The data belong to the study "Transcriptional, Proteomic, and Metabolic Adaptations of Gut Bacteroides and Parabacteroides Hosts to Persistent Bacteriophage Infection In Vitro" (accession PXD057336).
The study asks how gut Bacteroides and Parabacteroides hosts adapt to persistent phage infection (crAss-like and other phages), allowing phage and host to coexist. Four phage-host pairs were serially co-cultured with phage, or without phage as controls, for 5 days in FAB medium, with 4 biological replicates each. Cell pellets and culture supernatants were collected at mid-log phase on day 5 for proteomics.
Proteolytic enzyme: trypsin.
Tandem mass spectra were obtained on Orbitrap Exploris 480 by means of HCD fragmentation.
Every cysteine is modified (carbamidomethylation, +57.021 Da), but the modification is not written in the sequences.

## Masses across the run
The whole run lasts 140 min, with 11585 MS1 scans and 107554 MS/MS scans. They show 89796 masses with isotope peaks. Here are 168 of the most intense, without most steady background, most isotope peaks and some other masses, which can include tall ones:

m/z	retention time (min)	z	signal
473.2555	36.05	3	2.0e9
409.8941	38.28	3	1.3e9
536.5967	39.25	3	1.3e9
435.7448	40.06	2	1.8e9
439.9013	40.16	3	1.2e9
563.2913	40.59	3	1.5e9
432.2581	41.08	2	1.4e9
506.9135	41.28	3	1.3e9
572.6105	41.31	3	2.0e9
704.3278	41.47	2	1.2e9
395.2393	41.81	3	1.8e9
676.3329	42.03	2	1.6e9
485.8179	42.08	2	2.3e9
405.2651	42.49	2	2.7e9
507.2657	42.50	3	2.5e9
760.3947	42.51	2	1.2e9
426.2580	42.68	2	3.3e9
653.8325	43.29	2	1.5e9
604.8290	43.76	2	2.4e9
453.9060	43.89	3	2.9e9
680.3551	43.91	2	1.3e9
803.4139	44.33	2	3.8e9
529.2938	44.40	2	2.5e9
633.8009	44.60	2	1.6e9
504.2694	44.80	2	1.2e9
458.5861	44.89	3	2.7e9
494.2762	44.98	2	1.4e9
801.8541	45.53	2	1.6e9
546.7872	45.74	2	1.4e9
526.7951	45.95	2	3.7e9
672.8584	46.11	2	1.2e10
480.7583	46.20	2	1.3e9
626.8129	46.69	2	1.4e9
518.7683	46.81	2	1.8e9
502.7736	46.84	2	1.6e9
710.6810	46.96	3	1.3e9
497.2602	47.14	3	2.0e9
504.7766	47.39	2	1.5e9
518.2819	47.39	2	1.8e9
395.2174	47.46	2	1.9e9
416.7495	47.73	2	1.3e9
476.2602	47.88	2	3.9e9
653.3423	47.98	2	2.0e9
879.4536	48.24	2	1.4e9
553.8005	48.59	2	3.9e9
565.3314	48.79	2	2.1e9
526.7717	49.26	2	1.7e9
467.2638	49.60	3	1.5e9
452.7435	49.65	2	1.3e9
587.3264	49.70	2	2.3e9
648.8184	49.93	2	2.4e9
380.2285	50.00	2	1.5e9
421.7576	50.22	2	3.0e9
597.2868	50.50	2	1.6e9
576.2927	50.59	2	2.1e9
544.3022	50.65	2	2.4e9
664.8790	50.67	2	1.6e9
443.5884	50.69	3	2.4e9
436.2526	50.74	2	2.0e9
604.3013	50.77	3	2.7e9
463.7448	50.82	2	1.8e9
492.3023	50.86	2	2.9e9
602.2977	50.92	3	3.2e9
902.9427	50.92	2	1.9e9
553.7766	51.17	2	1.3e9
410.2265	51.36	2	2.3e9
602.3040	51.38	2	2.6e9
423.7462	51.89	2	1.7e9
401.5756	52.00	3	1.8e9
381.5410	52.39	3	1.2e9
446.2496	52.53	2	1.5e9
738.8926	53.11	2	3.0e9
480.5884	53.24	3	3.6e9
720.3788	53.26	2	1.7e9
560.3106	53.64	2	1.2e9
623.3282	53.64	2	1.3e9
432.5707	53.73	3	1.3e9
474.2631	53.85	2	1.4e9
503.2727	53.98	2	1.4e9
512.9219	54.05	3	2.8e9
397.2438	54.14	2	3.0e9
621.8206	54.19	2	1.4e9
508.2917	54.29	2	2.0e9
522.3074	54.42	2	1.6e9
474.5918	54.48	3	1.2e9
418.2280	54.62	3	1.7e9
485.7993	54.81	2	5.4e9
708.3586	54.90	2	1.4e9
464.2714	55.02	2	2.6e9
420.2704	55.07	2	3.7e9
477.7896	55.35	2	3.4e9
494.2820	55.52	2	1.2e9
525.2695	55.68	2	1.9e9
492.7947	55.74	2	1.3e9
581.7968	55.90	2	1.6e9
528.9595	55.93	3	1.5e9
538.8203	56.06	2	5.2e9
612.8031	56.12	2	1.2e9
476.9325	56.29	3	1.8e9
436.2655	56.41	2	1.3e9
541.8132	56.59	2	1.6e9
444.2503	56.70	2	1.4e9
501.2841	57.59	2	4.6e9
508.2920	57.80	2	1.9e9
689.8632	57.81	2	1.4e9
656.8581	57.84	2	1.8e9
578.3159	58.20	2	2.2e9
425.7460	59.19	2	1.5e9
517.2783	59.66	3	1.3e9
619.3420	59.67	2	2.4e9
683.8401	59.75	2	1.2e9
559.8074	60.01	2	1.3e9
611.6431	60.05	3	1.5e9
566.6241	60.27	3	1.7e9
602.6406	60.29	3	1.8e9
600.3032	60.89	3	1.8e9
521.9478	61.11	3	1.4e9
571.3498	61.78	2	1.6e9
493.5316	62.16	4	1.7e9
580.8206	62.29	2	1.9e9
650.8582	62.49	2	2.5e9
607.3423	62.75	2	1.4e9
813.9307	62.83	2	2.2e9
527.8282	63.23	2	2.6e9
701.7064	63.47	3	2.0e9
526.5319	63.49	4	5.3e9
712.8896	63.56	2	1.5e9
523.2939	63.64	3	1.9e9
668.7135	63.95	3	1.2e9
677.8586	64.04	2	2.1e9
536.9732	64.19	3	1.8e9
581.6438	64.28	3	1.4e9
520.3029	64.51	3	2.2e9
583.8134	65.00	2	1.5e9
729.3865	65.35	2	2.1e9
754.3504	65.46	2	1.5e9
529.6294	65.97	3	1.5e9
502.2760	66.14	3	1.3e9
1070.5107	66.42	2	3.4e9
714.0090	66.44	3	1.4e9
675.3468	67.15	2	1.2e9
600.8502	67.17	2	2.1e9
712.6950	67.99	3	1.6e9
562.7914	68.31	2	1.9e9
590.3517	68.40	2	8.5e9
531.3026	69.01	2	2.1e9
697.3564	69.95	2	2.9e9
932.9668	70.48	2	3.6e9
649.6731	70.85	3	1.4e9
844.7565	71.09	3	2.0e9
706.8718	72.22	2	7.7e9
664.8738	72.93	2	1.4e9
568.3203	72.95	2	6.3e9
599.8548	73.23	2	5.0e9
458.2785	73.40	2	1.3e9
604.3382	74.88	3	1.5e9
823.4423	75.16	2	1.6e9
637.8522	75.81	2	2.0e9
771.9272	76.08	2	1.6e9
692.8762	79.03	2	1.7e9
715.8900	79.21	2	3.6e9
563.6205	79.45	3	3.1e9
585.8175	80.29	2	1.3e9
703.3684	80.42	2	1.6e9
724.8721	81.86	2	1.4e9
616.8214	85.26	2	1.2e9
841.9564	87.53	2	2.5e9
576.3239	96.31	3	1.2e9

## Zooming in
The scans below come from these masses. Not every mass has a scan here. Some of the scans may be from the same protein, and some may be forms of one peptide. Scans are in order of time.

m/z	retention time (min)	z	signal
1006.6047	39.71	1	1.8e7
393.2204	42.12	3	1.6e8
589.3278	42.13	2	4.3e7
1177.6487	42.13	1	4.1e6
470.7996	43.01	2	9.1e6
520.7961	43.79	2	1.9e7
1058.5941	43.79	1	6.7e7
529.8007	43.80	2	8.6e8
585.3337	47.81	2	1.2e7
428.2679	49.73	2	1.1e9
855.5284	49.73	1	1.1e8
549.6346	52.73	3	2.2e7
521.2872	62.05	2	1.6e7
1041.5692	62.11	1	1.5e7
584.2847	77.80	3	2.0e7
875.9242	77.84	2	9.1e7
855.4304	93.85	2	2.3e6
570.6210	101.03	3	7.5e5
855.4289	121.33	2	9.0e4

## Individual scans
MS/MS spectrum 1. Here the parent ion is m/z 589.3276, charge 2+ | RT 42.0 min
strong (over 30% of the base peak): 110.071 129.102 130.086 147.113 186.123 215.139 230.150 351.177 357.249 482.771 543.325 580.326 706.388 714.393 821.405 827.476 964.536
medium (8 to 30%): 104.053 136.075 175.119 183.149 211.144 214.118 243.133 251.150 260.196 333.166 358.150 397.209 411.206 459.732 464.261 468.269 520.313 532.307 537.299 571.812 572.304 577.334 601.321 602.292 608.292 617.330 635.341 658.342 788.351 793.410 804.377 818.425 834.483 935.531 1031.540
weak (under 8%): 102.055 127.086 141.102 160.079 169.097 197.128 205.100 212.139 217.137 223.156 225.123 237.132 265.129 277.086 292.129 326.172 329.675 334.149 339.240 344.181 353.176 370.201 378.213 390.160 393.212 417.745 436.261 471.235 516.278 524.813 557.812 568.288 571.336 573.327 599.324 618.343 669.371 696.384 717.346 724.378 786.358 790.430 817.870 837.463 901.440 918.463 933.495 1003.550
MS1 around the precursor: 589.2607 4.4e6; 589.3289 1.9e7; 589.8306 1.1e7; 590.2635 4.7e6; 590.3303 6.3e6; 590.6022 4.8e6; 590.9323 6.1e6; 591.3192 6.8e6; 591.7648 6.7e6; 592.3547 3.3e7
Candidate: NVHLHGYPLK
Reliability: 0.99
From: 2-oxoglutarate oxidoreductase (DWX27_06270, A0A3E4KTU9, Bacteroides intestinalis)
Matched peaks: imm H (110.071) | y1-H2O (129.102) | y1-NH3 (130.086) | imm Y (136.075) | y1 (147.113) | internal-PL-CO (183.149) | a2 (186.123) | internal-PL (211.144) | b2 (214.118) | internal-HL-CO (223.156) | internal-VH (237.132) | internal-HL (251.150) | y2 (260.196) | b6++ (329.675) | b3-H2O (333.166) | b3-NH3 (334.149) | y3-H2O (339.240) | b3 (351.177) | y3 (357.249) | internal-HGY (358.150) | b7++ (411.206) | b8++ (459.732) | b4 (464.261) | internal-LHGY (471.235) | y8++ (482.771) | b9++ (516.278) | y4 (520.313) | y9++ (532.307) | a5 (573.327) | y5 (577.334) | prec-H2O++ (580.326) | b5 (601.321) | b6 (658.342) | y6 (714.393) | a7 (793.410) | b7-NH3 (804.377) | b7 (821.405) | y7 (827.476) | b8 (918.463) | y8 (964.536) | b9 (1031.540)
Probable co-eluting peptide: ELTKYPVATR (2+), giving y1 (175.119) | b2 (243.133) | b3 (344.181) | y5 (543.325) | b5 (635.341) | y6 (706.388) | y7 (834.483) | y8 (935.531) | b9 (1003.550)

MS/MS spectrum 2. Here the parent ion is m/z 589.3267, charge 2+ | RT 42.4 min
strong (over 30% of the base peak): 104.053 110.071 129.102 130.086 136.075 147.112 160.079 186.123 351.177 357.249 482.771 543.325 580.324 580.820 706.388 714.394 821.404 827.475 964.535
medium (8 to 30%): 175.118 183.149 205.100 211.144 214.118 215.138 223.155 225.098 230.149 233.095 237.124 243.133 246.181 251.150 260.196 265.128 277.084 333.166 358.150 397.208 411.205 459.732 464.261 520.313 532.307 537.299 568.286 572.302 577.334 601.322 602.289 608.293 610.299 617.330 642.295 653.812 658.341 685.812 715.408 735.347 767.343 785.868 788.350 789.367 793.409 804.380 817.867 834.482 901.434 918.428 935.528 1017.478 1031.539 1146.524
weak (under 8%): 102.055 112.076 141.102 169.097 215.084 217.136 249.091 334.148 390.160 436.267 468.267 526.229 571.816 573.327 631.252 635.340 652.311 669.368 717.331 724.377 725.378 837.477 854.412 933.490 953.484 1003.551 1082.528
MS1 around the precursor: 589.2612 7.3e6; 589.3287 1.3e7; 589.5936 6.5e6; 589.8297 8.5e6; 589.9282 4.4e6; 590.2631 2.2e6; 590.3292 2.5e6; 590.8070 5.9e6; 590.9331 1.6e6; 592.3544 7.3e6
Same precursor as scan 1 and at about the same time. The peaks in common include that scan's y3, y4, y5, y6, y7, y8, y8++ and y9++.
Candidate: NVHLHGYPLK
Reliability: 0.99
From: 2-oxoglutarate oxidoreductase (DWX27_06270, A0A3E4KTU9, Bacteroides intestinalis)
Matched peaks: imm H (110.071) | y1-H2O (129.102) | y1-NH3 (130.086) | imm Y (136.075) | y1 (147.112) | internal-PL-CO (183.149) | a2 (186.123) | internal-PL (211.144) | b2 (214.118) | internal-HL-CO (223.155) | internal-HL (251.150) | y2 (260.196) | b3-H2O (333.166) | b3-NH3 (334.148) | b3 (351.177) | y3 (357.249) | internal-HGY (358.150) | b7++ (411.205) | a4 (436.267) | b8++ (459.732) | b4 (464.261) | y8++ (482.771) | y4 (520.313) | y9++ (532.307) | a5 (573.327) | y5 (577.334) | prec-H2O++ (580.324) | b5 (601.322) | b6 (658.341) | y6 (714.394) | a7 (793.409) | b7-NH3 (804.380) | b7 (821.404) | y7 (827.475) | b8-NH3 (901.434) | y8 (964.535) | a9 (1003.551) | b9 (1031.539)

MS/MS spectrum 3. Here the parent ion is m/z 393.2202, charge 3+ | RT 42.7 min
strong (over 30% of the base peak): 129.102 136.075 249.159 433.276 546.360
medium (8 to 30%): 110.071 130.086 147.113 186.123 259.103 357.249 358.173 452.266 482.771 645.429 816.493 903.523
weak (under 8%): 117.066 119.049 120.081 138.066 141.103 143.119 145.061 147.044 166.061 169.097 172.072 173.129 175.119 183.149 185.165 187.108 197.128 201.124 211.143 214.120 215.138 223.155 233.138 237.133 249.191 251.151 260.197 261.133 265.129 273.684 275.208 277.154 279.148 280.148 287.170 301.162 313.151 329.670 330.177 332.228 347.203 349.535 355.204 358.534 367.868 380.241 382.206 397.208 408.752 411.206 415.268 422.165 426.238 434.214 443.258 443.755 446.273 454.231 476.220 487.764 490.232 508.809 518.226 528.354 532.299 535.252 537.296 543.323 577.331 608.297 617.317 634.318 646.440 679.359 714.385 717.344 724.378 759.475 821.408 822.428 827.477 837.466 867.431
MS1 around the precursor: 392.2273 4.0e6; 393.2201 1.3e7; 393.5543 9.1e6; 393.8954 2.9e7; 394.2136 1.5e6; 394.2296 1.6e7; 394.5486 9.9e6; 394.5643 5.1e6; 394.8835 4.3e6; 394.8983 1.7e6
The same neutral mass as scan 2, at another charge and at about the same time. Recurring here: that scan's y1, y2, y3, y5, y6, y7, y8++ and y9++.
Candidate: NVHLHGYPLK
Reliability: 0.99
From: 2-oxoglutarate oxidoreductase (DWX27_06270, A0A3E4KTU9, Bacteroides intestinalis)
Matched peaks: imm H (110.071) | y1-H2O (129.102) | y1-NH3 (130.086) | imm Y (136.075) | y1 (147.113) | a2 (186.123) | b2 (214.120) | y2 (260.197) | b5++ (301.162) | b6++ (329.670) | y9+++ (355.204) | y3 (357.249) | b7++ (411.206) | y8++ (482.771) | y9++ (532.299) | y5 (577.331) | y6 (714.385) | b7 (821.408) | y7 (827.477)
Probable co-eluting peptide: YISGNVLTGKK (3+), giving y2 (275.208) | b2 (277.154) | y3 (332.228) | y4 (433.276) | b5 (535.252) | y5 (546.360) | b6 (634.318) | y6 (645.429) | y7 (759.475) | y8 (816.493) | y9 (903.523)

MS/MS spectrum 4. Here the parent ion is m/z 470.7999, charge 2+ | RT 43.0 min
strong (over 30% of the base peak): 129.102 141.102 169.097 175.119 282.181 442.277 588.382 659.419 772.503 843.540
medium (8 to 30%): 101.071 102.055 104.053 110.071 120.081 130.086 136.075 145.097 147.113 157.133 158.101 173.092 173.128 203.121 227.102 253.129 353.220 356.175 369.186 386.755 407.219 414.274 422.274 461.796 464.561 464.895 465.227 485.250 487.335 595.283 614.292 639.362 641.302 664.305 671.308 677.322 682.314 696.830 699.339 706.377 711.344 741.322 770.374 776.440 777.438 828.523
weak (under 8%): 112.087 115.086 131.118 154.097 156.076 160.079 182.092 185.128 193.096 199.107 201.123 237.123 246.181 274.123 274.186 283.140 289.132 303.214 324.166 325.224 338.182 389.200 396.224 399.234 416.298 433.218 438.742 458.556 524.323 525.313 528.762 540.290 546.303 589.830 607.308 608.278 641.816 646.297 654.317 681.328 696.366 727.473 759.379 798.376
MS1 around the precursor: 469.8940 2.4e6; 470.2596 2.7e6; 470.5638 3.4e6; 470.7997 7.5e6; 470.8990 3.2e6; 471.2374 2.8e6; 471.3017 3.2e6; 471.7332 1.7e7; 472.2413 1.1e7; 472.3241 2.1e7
Candidate: PALATAIKR
Reliability: 0.99
From: 2-oxoglutarate oxidoreductase (DWX27_06270, A0A3E4KTU9, Bacteroides intestinalis)
Matched peaks: imm R-NH3 (112.087) | a2 (141.102) | b2 (169.097) | y1 (175.119) | b3 (282.181) | y2 (303.214) | a4 (325.224) | b4 (353.220) | y7++ (386.755) | y3 (416.298) | y8++ (422.274) | prec-H2O++ (461.796) | y4 (487.335) | y5 (588.382) | y6 (659.419) | y7 (772.503) | y8 (843.540)

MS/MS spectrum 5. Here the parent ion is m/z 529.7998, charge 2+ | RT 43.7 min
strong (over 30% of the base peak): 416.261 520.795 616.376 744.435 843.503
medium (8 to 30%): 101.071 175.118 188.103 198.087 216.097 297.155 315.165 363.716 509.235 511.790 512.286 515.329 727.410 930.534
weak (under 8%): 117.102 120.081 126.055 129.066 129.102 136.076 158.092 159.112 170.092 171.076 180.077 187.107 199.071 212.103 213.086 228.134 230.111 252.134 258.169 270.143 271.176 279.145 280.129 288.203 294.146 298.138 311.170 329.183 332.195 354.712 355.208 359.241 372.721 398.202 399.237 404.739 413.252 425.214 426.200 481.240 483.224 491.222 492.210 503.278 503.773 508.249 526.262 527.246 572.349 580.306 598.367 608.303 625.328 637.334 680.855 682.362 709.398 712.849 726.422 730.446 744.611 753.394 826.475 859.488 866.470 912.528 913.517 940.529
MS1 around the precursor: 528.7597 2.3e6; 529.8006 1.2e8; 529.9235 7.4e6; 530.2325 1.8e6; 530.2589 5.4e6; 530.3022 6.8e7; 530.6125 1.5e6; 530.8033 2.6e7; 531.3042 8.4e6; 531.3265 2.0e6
Candidate: QSVQTVGAIR
Reliability: 0.99
From: 2-oxoglutarate oxidoreductase (DWX27_06270, A0A3E4KTU9, Bacteroides intestinalis)
Matched peaks: a1 (101.071) | internal-GA (129.066) | y1-NH3 (158.092) | internal-SV-CO (159.112) | y1 (175.118) | internal-SV (187.107) | a2 (188.103) | b2-H2O (198.087) | b2-NH3 (199.071) | internal-QT-H2O (212.103) | b2 (216.097) | internal-VQ (228.134) | internal-QT (230.111) | y5++ (258.169) | y2-NH3 (271.176) | y2 (288.203) | b3-H2O (297.155) | b3-NH3 (298.138) | internal-VQT-H2O (311.170) | b3 (315.165) | internal-VQT (329.183) | y3 (359.241) | y7-H2O++ (363.716) | y7++ (372.721) | y4-NH3 (399.237) | y8-H2O++ (413.252) | y4 (416.261) | b4-H2O (425.214) | b4-NH3 (426.200) | y5 (515.329) | prec-H2O++ (520.795) | b5-H2O (526.262) | b5-NH3 (527.246) | y6-H2O (598.367) | y6 (616.376) | b6-H2O (625.328) | y7-H2O (726.422) | y7-NH3 (727.410) | y7 (744.435) | b8-H2O (753.394) | y8-NH3 (826.475) | y8 (843.503) | b9-H2O (866.470) | y9-H2O (912.528) | y9-NH3 (913.517) | y9 (930.534)

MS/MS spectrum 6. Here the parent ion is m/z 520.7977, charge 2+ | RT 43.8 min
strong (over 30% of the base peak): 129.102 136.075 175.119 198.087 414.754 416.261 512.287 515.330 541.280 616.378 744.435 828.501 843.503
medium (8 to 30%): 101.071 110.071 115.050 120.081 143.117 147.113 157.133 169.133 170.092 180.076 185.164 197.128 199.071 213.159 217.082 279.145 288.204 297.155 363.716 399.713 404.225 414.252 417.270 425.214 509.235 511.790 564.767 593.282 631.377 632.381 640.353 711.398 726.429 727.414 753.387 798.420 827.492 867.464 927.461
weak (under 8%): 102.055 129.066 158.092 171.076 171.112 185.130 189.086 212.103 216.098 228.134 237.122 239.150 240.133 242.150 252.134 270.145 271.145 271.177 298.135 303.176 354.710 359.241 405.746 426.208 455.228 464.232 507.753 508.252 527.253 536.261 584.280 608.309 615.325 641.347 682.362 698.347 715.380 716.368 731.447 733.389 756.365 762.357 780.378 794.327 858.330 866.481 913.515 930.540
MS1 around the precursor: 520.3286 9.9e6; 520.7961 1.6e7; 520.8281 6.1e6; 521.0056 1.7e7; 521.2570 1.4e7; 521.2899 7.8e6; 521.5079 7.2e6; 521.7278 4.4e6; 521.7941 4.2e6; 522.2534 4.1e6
Compared with scan 5, this peptide measures about 18.00 Da lighter. The peaks in common include scan 5's y1, y2, y3, y4, y5, y6, y7 and y8. Shifted by that mass: that scan's b2 to 198.087, b3 to 297.155.
Candidate: QS(-18.01)VQTVGAIR
Reliability: 0.85
From: 2-oxoglutarate oxidoreductase (DWX27_06270, A0A3E4KTU9, Bacteroides intestinalis)
Matched peaks: a1 (101.071) | internal-GA (129.066) | internal-AI-CO (157.133) | y1-NH3 (158.092) | a2 (170.092) | y1 (175.119) | b2-H2O (180.076) | internal-AI (185.130) | b2 (198.087) | internal-VQ (228.134) | internal-GAI (242.150) | y2-NH3 (271.177) | b3-H2O (279.145) | y2 (288.204) | b3 (297.155) | y3 (359.241) | y7-H2O++ (363.716) | y4 (416.261) | b4 (425.214) | b5-H2O (508.252) | b5-NH3 (509.235) | prec-H2O++ (511.790) | prec-NH3++ (512.287) | y5 (515.330) | b6-NH3 (608.309) | y6 (616.378) | y7-H2O (726.429) | y7-NH3 (727.414) | y7 (744.435) | b8 (753.387) | y8 (843.503)

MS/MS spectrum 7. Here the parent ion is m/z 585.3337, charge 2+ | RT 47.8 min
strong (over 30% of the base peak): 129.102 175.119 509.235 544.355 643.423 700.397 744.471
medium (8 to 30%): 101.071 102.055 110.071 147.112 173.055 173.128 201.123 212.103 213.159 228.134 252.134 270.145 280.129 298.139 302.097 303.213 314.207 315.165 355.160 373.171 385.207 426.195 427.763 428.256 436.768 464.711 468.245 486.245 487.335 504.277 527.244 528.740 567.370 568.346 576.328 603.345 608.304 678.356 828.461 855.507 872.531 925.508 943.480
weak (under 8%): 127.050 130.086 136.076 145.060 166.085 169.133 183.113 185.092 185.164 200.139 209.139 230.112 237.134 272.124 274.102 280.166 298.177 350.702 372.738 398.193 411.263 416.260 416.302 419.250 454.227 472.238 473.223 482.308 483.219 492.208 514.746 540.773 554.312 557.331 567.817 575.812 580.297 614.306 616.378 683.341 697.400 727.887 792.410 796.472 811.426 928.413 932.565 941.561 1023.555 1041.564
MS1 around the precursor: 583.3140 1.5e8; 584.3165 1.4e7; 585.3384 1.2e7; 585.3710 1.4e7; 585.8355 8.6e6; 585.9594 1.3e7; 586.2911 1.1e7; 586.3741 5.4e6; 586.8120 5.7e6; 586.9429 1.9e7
Candidate: (-17.03)-QSVQTVGAIRK
Reliability: 0.99
From: 2-oxoglutarate oxidoreductase (DWX27_06270, A0A3E4KTU9, Bacteroides intestinalis)
Matched peaks: imm Q (101.071) | y1-H2O (129.102) | y1-NH3 (130.086) | y1 (147.112) | internal-TV-CO (173.128) | internal-TV-H2O (183.113) | internal-VQ-CO (200.139) | internal-TV (201.123) | internal-QT-H2O (212.103) | internal-VQ (228.134) | internal-QT (230.112) | a3 (270.145) | b3-H2O (280.129) | b3 (298.139) | y2 (303.213) | internal-SVQ (315.165) | y7++ (372.738) | b4 (426.195) | y8-H2O++ (427.763) | y8-NH3++ (428.256) | y8++ (436.768) | y4 (487.335) | b5-H2O (509.235) | b5 (527.244) | y5 (544.355) | prec-H2O++ (576.328) | b6-H2O (608.304) | y6 (643.423) | y7 (744.471) | y8-NH3 (855.507) | y8 (872.531) | b10 (1023.555)
Probable co-eluting peptide: GDEVKFHDQPVSIER (3+), giving b2 (173.055) | y1 (175.119) | b3 (302.097) | y4 (504.277) | y5 (603.345) | y6 (700.397) | y7 (828.461) | b8 (928.413) | y8 (943.480)

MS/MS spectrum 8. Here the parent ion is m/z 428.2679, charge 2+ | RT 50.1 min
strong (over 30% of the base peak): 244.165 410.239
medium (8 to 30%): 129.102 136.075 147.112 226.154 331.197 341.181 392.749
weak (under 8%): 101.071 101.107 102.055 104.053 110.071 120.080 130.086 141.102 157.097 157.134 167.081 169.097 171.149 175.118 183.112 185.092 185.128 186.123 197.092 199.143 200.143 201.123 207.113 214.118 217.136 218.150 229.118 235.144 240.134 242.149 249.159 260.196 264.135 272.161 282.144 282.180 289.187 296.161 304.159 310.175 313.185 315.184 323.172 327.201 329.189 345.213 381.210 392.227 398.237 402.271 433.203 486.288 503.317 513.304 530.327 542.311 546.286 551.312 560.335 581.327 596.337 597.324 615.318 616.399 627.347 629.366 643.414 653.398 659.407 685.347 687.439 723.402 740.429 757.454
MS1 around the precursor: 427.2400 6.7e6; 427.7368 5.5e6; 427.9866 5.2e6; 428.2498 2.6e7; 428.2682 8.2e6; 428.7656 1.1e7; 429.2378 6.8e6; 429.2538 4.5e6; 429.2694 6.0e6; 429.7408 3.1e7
Candidate: APALATAIK
Reliability: 0.90
From: 2-oxoglutarate oxidoreductase (DWX27_06270, A0A3E4KTU9, Bacteroides intestinalis)
Matched peaks: imm K (101.107) | y1-H2O (129.102) | y1-NH3 (130.086) | a2 (141.102) | y1 (147.112) | b2 (169.097) | b3 (240.134) | y2 (260.196) | y8++ (392.749) | y5-NH3 (486.288) | y5 (503.317) | b7 (596.337) | y6 (616.399) | y7 (687.439)
Probable co-eluting peptide: VNIQLAAK (2+), giving b2 (214.118) | y2 (218.150) | y3 (289.187) | b3 (327.201) | y4 (402.271) | y5 (530.327) | y6 (643.414) | y7 (757.454)

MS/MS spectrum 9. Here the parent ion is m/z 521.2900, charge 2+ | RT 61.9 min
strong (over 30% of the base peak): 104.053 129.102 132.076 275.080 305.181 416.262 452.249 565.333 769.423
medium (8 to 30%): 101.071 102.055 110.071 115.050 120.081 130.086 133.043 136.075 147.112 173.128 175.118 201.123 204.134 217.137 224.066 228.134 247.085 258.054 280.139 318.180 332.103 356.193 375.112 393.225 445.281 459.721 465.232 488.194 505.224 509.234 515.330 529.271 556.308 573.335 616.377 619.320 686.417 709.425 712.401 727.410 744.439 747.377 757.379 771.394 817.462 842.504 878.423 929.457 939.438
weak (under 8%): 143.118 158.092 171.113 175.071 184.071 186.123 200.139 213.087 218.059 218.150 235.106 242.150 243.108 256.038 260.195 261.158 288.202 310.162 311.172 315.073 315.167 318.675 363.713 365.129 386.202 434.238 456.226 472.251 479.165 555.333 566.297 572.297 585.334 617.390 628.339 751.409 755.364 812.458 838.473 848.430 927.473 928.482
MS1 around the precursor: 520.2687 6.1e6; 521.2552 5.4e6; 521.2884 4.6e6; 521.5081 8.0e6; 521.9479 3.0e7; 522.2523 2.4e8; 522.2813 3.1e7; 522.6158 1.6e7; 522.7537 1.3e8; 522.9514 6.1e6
Compared with scan 5, this peptide measures about 17.02 Da lighter. The peaks in common include that scan's y1, y2, y4, y5, y6 and y7.
Candidate: (-17.03)-QSVQTVGAIR
Reliability: 0.90
From: 2-oxoglutarate oxidoreductase (DWX27_06270, A0A3E4KTU9, Bacteroides intestinalis)
Matched peaks: imm Q (101.071) | y1-NH3 (158.092) | y1 (175.118) | y2 (288.202) | y7-H2O++ (363.713) | y4 (416.262) | b5-H2O (509.234) | y5 (515.330) | y6 (616.377) | y7-NH3 (727.410) | y7 (744.439)
Probable co-eluting peptide: AAHLPEQMIQNIAK (3+), giving y1 (147.112) | y2 (218.150) | b3 (280.139) | b4 (393.225) | y5 (573.335) | b6 (619.320) | y6 (686.417) | b7 (747.377) | y7 (817.462) | b8 (878.423)

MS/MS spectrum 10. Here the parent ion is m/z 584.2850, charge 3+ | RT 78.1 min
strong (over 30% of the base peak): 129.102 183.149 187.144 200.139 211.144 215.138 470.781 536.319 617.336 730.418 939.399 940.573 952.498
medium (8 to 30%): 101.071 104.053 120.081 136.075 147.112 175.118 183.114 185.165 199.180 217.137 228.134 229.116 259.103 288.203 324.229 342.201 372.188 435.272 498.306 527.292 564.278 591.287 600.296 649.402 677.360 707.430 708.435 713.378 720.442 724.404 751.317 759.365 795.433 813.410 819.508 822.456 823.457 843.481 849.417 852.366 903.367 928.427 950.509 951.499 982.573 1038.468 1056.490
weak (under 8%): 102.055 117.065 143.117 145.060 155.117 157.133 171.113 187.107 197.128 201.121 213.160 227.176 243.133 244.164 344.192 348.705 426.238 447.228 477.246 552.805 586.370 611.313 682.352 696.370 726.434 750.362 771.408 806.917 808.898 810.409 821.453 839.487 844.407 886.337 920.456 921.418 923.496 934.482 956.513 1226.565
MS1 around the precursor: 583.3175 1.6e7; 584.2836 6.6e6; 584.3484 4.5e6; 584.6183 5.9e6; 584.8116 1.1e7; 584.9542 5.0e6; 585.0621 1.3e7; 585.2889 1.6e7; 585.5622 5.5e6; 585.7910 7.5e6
Candidate: GSNLVEIVSTCNSGWK
Reliability: 0.90
From: 2-oxoglutarate oxidoreductase (DWX27_06270, A0A3E4KTU9, Bacteroides intestinalis)
Matched peaks: imm E (102.055) | a2 (117.065) | y1-H2O (129.102) | b2 (145.060) | y1 (147.112) | b3 (259.103) | a4 (344.192) | b4 (372.188) | y4 (477.246) | y5 (591.287) | b6 (600.296) | b7 (713.378) | y6 (751.317) | b8-NH3 (795.433) | y7 (852.366) | y8 (939.399) | y9 (1038.468)
Probable co-eluting peptide: ILRDPEASDNDKYVALTFLR (4+), giving y1 (175.118) | b2 (227.176) | y2 (288.203) | y3 (435.272) | b4 (498.306) | y4 (536.319) | y5 (649.402) | y6 (720.442) | y7 (819.508) | y8 (982.573) | b11 (1226.565)

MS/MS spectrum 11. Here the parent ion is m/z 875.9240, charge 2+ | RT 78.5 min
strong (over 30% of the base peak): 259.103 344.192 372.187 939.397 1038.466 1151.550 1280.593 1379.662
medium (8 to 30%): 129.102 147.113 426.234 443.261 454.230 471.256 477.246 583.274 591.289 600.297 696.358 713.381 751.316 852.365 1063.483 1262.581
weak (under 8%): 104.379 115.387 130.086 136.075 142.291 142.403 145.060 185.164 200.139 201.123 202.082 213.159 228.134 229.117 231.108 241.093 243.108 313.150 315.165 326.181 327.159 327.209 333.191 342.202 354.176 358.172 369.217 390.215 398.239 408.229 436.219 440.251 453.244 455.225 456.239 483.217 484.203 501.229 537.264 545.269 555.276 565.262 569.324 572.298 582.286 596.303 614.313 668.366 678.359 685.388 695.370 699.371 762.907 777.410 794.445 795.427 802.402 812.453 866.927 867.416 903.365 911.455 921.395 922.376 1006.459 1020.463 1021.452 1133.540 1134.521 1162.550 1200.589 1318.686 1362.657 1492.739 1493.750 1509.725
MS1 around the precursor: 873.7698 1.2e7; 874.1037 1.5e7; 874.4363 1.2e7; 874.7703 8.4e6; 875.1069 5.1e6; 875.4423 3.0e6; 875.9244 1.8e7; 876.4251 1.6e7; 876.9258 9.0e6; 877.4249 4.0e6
Same neutral mass as scan 10, in a different charge state and at about the same time. The peaks in common include scan 10's b7, y1, y4, y5, y6, y7, y8 and y9.
Candidate: GSNLVEIVSTCNSGWK
Reliability: 0.99
From: 2-oxoglutarate oxidoreductase (DWX27_06270, A0A3E4KTU9, Bacteroides intestinalis)
Matched peaks: y1-H2O (129.102) | y1-NH3 (130.086) | b2 (145.060) | y1 (147.113) | internal-LV-CO (185.164) | internal-NL-CO (200.139) | internal-VE-CO (201.123) | internal-SN (202.082) | internal-LV (213.159) | internal-NL (228.134) | internal-VE (229.117) | a3 (231.108) | b3-H2O (241.093) | b3 (259.103) | internal-SNL (315.165) | y2 (333.191) | internal-LVE (342.202) | a4 (344.192) | b4-H2O (354.176) | b4 (372.187) | y3 (390.215) | a5 (443.261) | b5-H2O (453.244) | b5-NH3 (454.230) | b5 (471.256) | y4 (477.246) | b6-H2O (582.286) | b6-NH3 (583.274) | y5 (591.289) | b6 (600.297) | a7 (685.388) | b7-H2O (695.370) | b7-NH3 (696.358) | b7 (713.381) | y6 (751.316) | b8-H2O (794.445) | b8-NH3 (795.427) | b8 (812.453) | y7 (852.365) | prec-NH3++ (867.416) | y8-H2O (921.395) | y8-NH3 (922.376) | y8 (939.397) | y9-H2O (1020.463) | y9 (1038.466) | y10-H2O (1133.540) | y10-NH3 (1134.521) | y10 (1151.550) | y11-H2O (1262.581) | y11 (1280.593) | y12 (1379.662) | y13 (1492.739) | y13 isotope (1493.750)

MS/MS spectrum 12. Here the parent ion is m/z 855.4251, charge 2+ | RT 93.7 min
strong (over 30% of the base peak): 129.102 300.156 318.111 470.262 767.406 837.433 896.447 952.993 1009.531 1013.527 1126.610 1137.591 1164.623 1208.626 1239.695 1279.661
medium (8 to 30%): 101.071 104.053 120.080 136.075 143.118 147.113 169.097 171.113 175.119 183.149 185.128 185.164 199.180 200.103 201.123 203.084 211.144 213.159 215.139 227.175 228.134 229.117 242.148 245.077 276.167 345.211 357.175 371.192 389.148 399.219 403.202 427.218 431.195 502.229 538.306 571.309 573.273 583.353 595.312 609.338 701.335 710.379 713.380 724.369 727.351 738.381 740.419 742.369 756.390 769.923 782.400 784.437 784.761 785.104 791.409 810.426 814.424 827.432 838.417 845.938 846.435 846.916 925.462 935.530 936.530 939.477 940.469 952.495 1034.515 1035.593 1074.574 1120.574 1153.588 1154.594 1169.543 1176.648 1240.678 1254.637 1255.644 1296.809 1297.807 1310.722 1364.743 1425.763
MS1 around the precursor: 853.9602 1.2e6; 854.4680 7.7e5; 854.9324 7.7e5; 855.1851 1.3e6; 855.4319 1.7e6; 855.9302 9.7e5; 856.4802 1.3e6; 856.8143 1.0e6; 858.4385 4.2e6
Candidate: MADIAAQLEGTAYVTR
Reliability: 0.99
From: 2-oxoglutarate oxidoreductase (DWX27_06270, A0A3E4KTU9, Bacteroides intestinalis)
Matched peaks: imm Q (101.071) | imm M (104.053) | imm Y (136.075) | y1 (175.119) | b2 (203.084) | y2 (276.167) | internal-ADI (300.156) | b3 (318.111) | internal-QLE (371.192) | a4 (403.202) | b4 (431.195) | b5 (502.229) | y4 (538.306) | b6 (573.273) | y5 (609.338) | b7 (701.335) | y6 (710.379) | y7 (767.406) | b8 (814.424) | prec-H2O++ (846.435) | prec-NH3++ (846.916) | y8 (896.447) | y9 (1009.531) | y10-NH3 (1120.574) | y10 (1137.591) | y11 (1208.626) | y12 (1279.661)

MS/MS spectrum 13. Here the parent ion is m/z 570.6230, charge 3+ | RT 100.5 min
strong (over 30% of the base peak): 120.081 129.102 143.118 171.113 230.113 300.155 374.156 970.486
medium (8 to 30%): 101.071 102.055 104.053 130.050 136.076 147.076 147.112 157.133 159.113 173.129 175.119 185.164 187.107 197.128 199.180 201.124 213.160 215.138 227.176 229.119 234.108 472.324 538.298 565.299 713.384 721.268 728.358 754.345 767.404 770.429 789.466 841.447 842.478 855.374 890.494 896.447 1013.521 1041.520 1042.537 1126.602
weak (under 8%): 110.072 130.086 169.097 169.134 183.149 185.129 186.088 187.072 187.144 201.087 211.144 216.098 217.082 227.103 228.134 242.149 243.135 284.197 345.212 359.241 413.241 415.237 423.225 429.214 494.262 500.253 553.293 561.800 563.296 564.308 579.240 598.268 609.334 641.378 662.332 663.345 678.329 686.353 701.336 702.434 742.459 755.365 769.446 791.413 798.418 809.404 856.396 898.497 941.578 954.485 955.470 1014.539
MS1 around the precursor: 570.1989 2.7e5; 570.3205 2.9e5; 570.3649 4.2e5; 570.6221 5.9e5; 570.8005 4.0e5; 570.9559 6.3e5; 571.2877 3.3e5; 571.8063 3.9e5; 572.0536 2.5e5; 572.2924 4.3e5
Same neutral mass as scan 12, at another charge, but 7 min later. Shared peaks include that scan's b7, y1, y4, y5, y7 and y8.
Candidate: MADIAAQLEGTAYVTR
Reliability: 0.90
From: 2-oxoglutarate oxidoreductase (DWX27_06270, A0A3E4KTU9, Bacteroides intestinalis)
Matched peaks: imm Q (101.071) | imm E (102.055) | imm M (104.053) | imm Y (136.076) | y1 (175.119) | y4 (538.298) | y5 (609.334) | b7 (701.336) | y7 (767.404) | y8 (896.447)

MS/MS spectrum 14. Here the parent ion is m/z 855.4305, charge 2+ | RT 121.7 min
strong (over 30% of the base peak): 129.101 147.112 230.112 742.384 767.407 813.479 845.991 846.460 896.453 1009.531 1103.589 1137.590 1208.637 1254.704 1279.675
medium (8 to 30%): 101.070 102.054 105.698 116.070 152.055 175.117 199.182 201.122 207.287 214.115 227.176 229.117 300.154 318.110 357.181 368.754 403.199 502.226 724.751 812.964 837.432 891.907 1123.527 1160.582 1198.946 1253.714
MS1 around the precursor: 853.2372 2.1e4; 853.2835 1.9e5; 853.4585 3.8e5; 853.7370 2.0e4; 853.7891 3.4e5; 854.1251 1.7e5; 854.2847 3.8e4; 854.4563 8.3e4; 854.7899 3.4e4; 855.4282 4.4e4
The same neutral mass as scan 13, in a different charge state, but 21 min later. Shared peaks include that scan's y1, y7 and y8.
Candidate: MADIAAQLEGTAYVTR
Reliability: 0.99
From: 2-oxoglutarate oxidoreductase (DWX27_06270, A0A3E4KTU9, Bacteroides intestinalis)
Matched peaks: imm Q (101.070) | imm E (102.054) | y1 (175.117) | internal-GTA (230.112) | internal-ADI (300.154) | b3 (318.110) | b5 (502.226) | y7 (767.407) | y8 (896.453) | y9 (1009.531) | y10 (1137.590) | y11 (1208.637) | y12 (1279.675)

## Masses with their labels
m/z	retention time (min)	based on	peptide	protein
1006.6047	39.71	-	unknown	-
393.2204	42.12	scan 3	NVHLHGYPLK	2-oxoglutarate oxidoreductase (A0A3E4KTU9)
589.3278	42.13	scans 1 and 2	NVHLHGYPLK	2-oxoglutarate oxidoreductase (A0A3E4KTU9)
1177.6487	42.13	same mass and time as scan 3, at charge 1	NVHLHGYPLK	2-oxoglutarate oxidoreductase (A0A3E4KTU9)
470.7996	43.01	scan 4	PALATAIKR	2-oxoglutarate oxidoreductase (A0A3E4KTU9)
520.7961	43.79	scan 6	QS(-18.01)VQTVGAIR	2-oxoglutarate oxidoreductase (A0A3E4KTU9)
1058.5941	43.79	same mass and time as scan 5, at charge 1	QSVQTVGAIR	2-oxoglutarate oxidoreductase (A0A3E4KTU9)
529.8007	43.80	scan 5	QSVQTVGAIR	2-oxoglutarate oxidoreductase (A0A3E4KTU9)
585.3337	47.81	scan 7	(-17.03)-QSVQTVGAIRK	2-oxoglutarate oxidoreductase (A0A3E4KTU9)
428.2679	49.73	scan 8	APALATAIK	2-oxoglutarate oxidoreductase (A0A3E4KTU9)
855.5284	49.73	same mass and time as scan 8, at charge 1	APALATAIK	2-oxoglutarate oxidoreductase (A0A3E4KTU9)
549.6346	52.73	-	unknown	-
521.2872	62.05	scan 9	(-17.03)-QSVQTVGAIR	2-oxoglutarate oxidoreductase (A0A3E4KTU9)
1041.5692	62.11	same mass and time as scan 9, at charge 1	(-17.03)-QSVQTVGAIR	2-oxoglutarate oxidoreductase (A0A3E4KTU9)
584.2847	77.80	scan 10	GSNLVEIVSTCNSGWK	2-oxoglutarate oxidoreductase (A0A3E4KTU9)
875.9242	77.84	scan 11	GSNLVEIVSTCNSGWK	2-oxoglutarate oxidoreductase (A0A3E4KTU9)
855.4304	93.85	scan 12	MADIAAQLEGTAYVTR	2-oxoglutarate oxidoreductase (A0A3E4KTU9)
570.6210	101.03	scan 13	MADIAAQLEGTAYVTR	2-oxoglutarate oxidoreductase (A0A3E4KTU9)
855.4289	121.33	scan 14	MADIAAQLEGTAYVTR	2-oxoglutarate oxidoreductase (A0A3E4KTU9)

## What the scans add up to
- Scans 1, 2, 3, 4, 5, 6, 7, 8, 9, 10, 11, 12, 13 and 14: 7 peptides of 2-oxoglutarate oxidoreductase (DWX27_06270, A0A3E4KTU9, Bacteroides intestinalis). These scans cover residues 81-90, 159-195 and 212-227 of its 253 residues.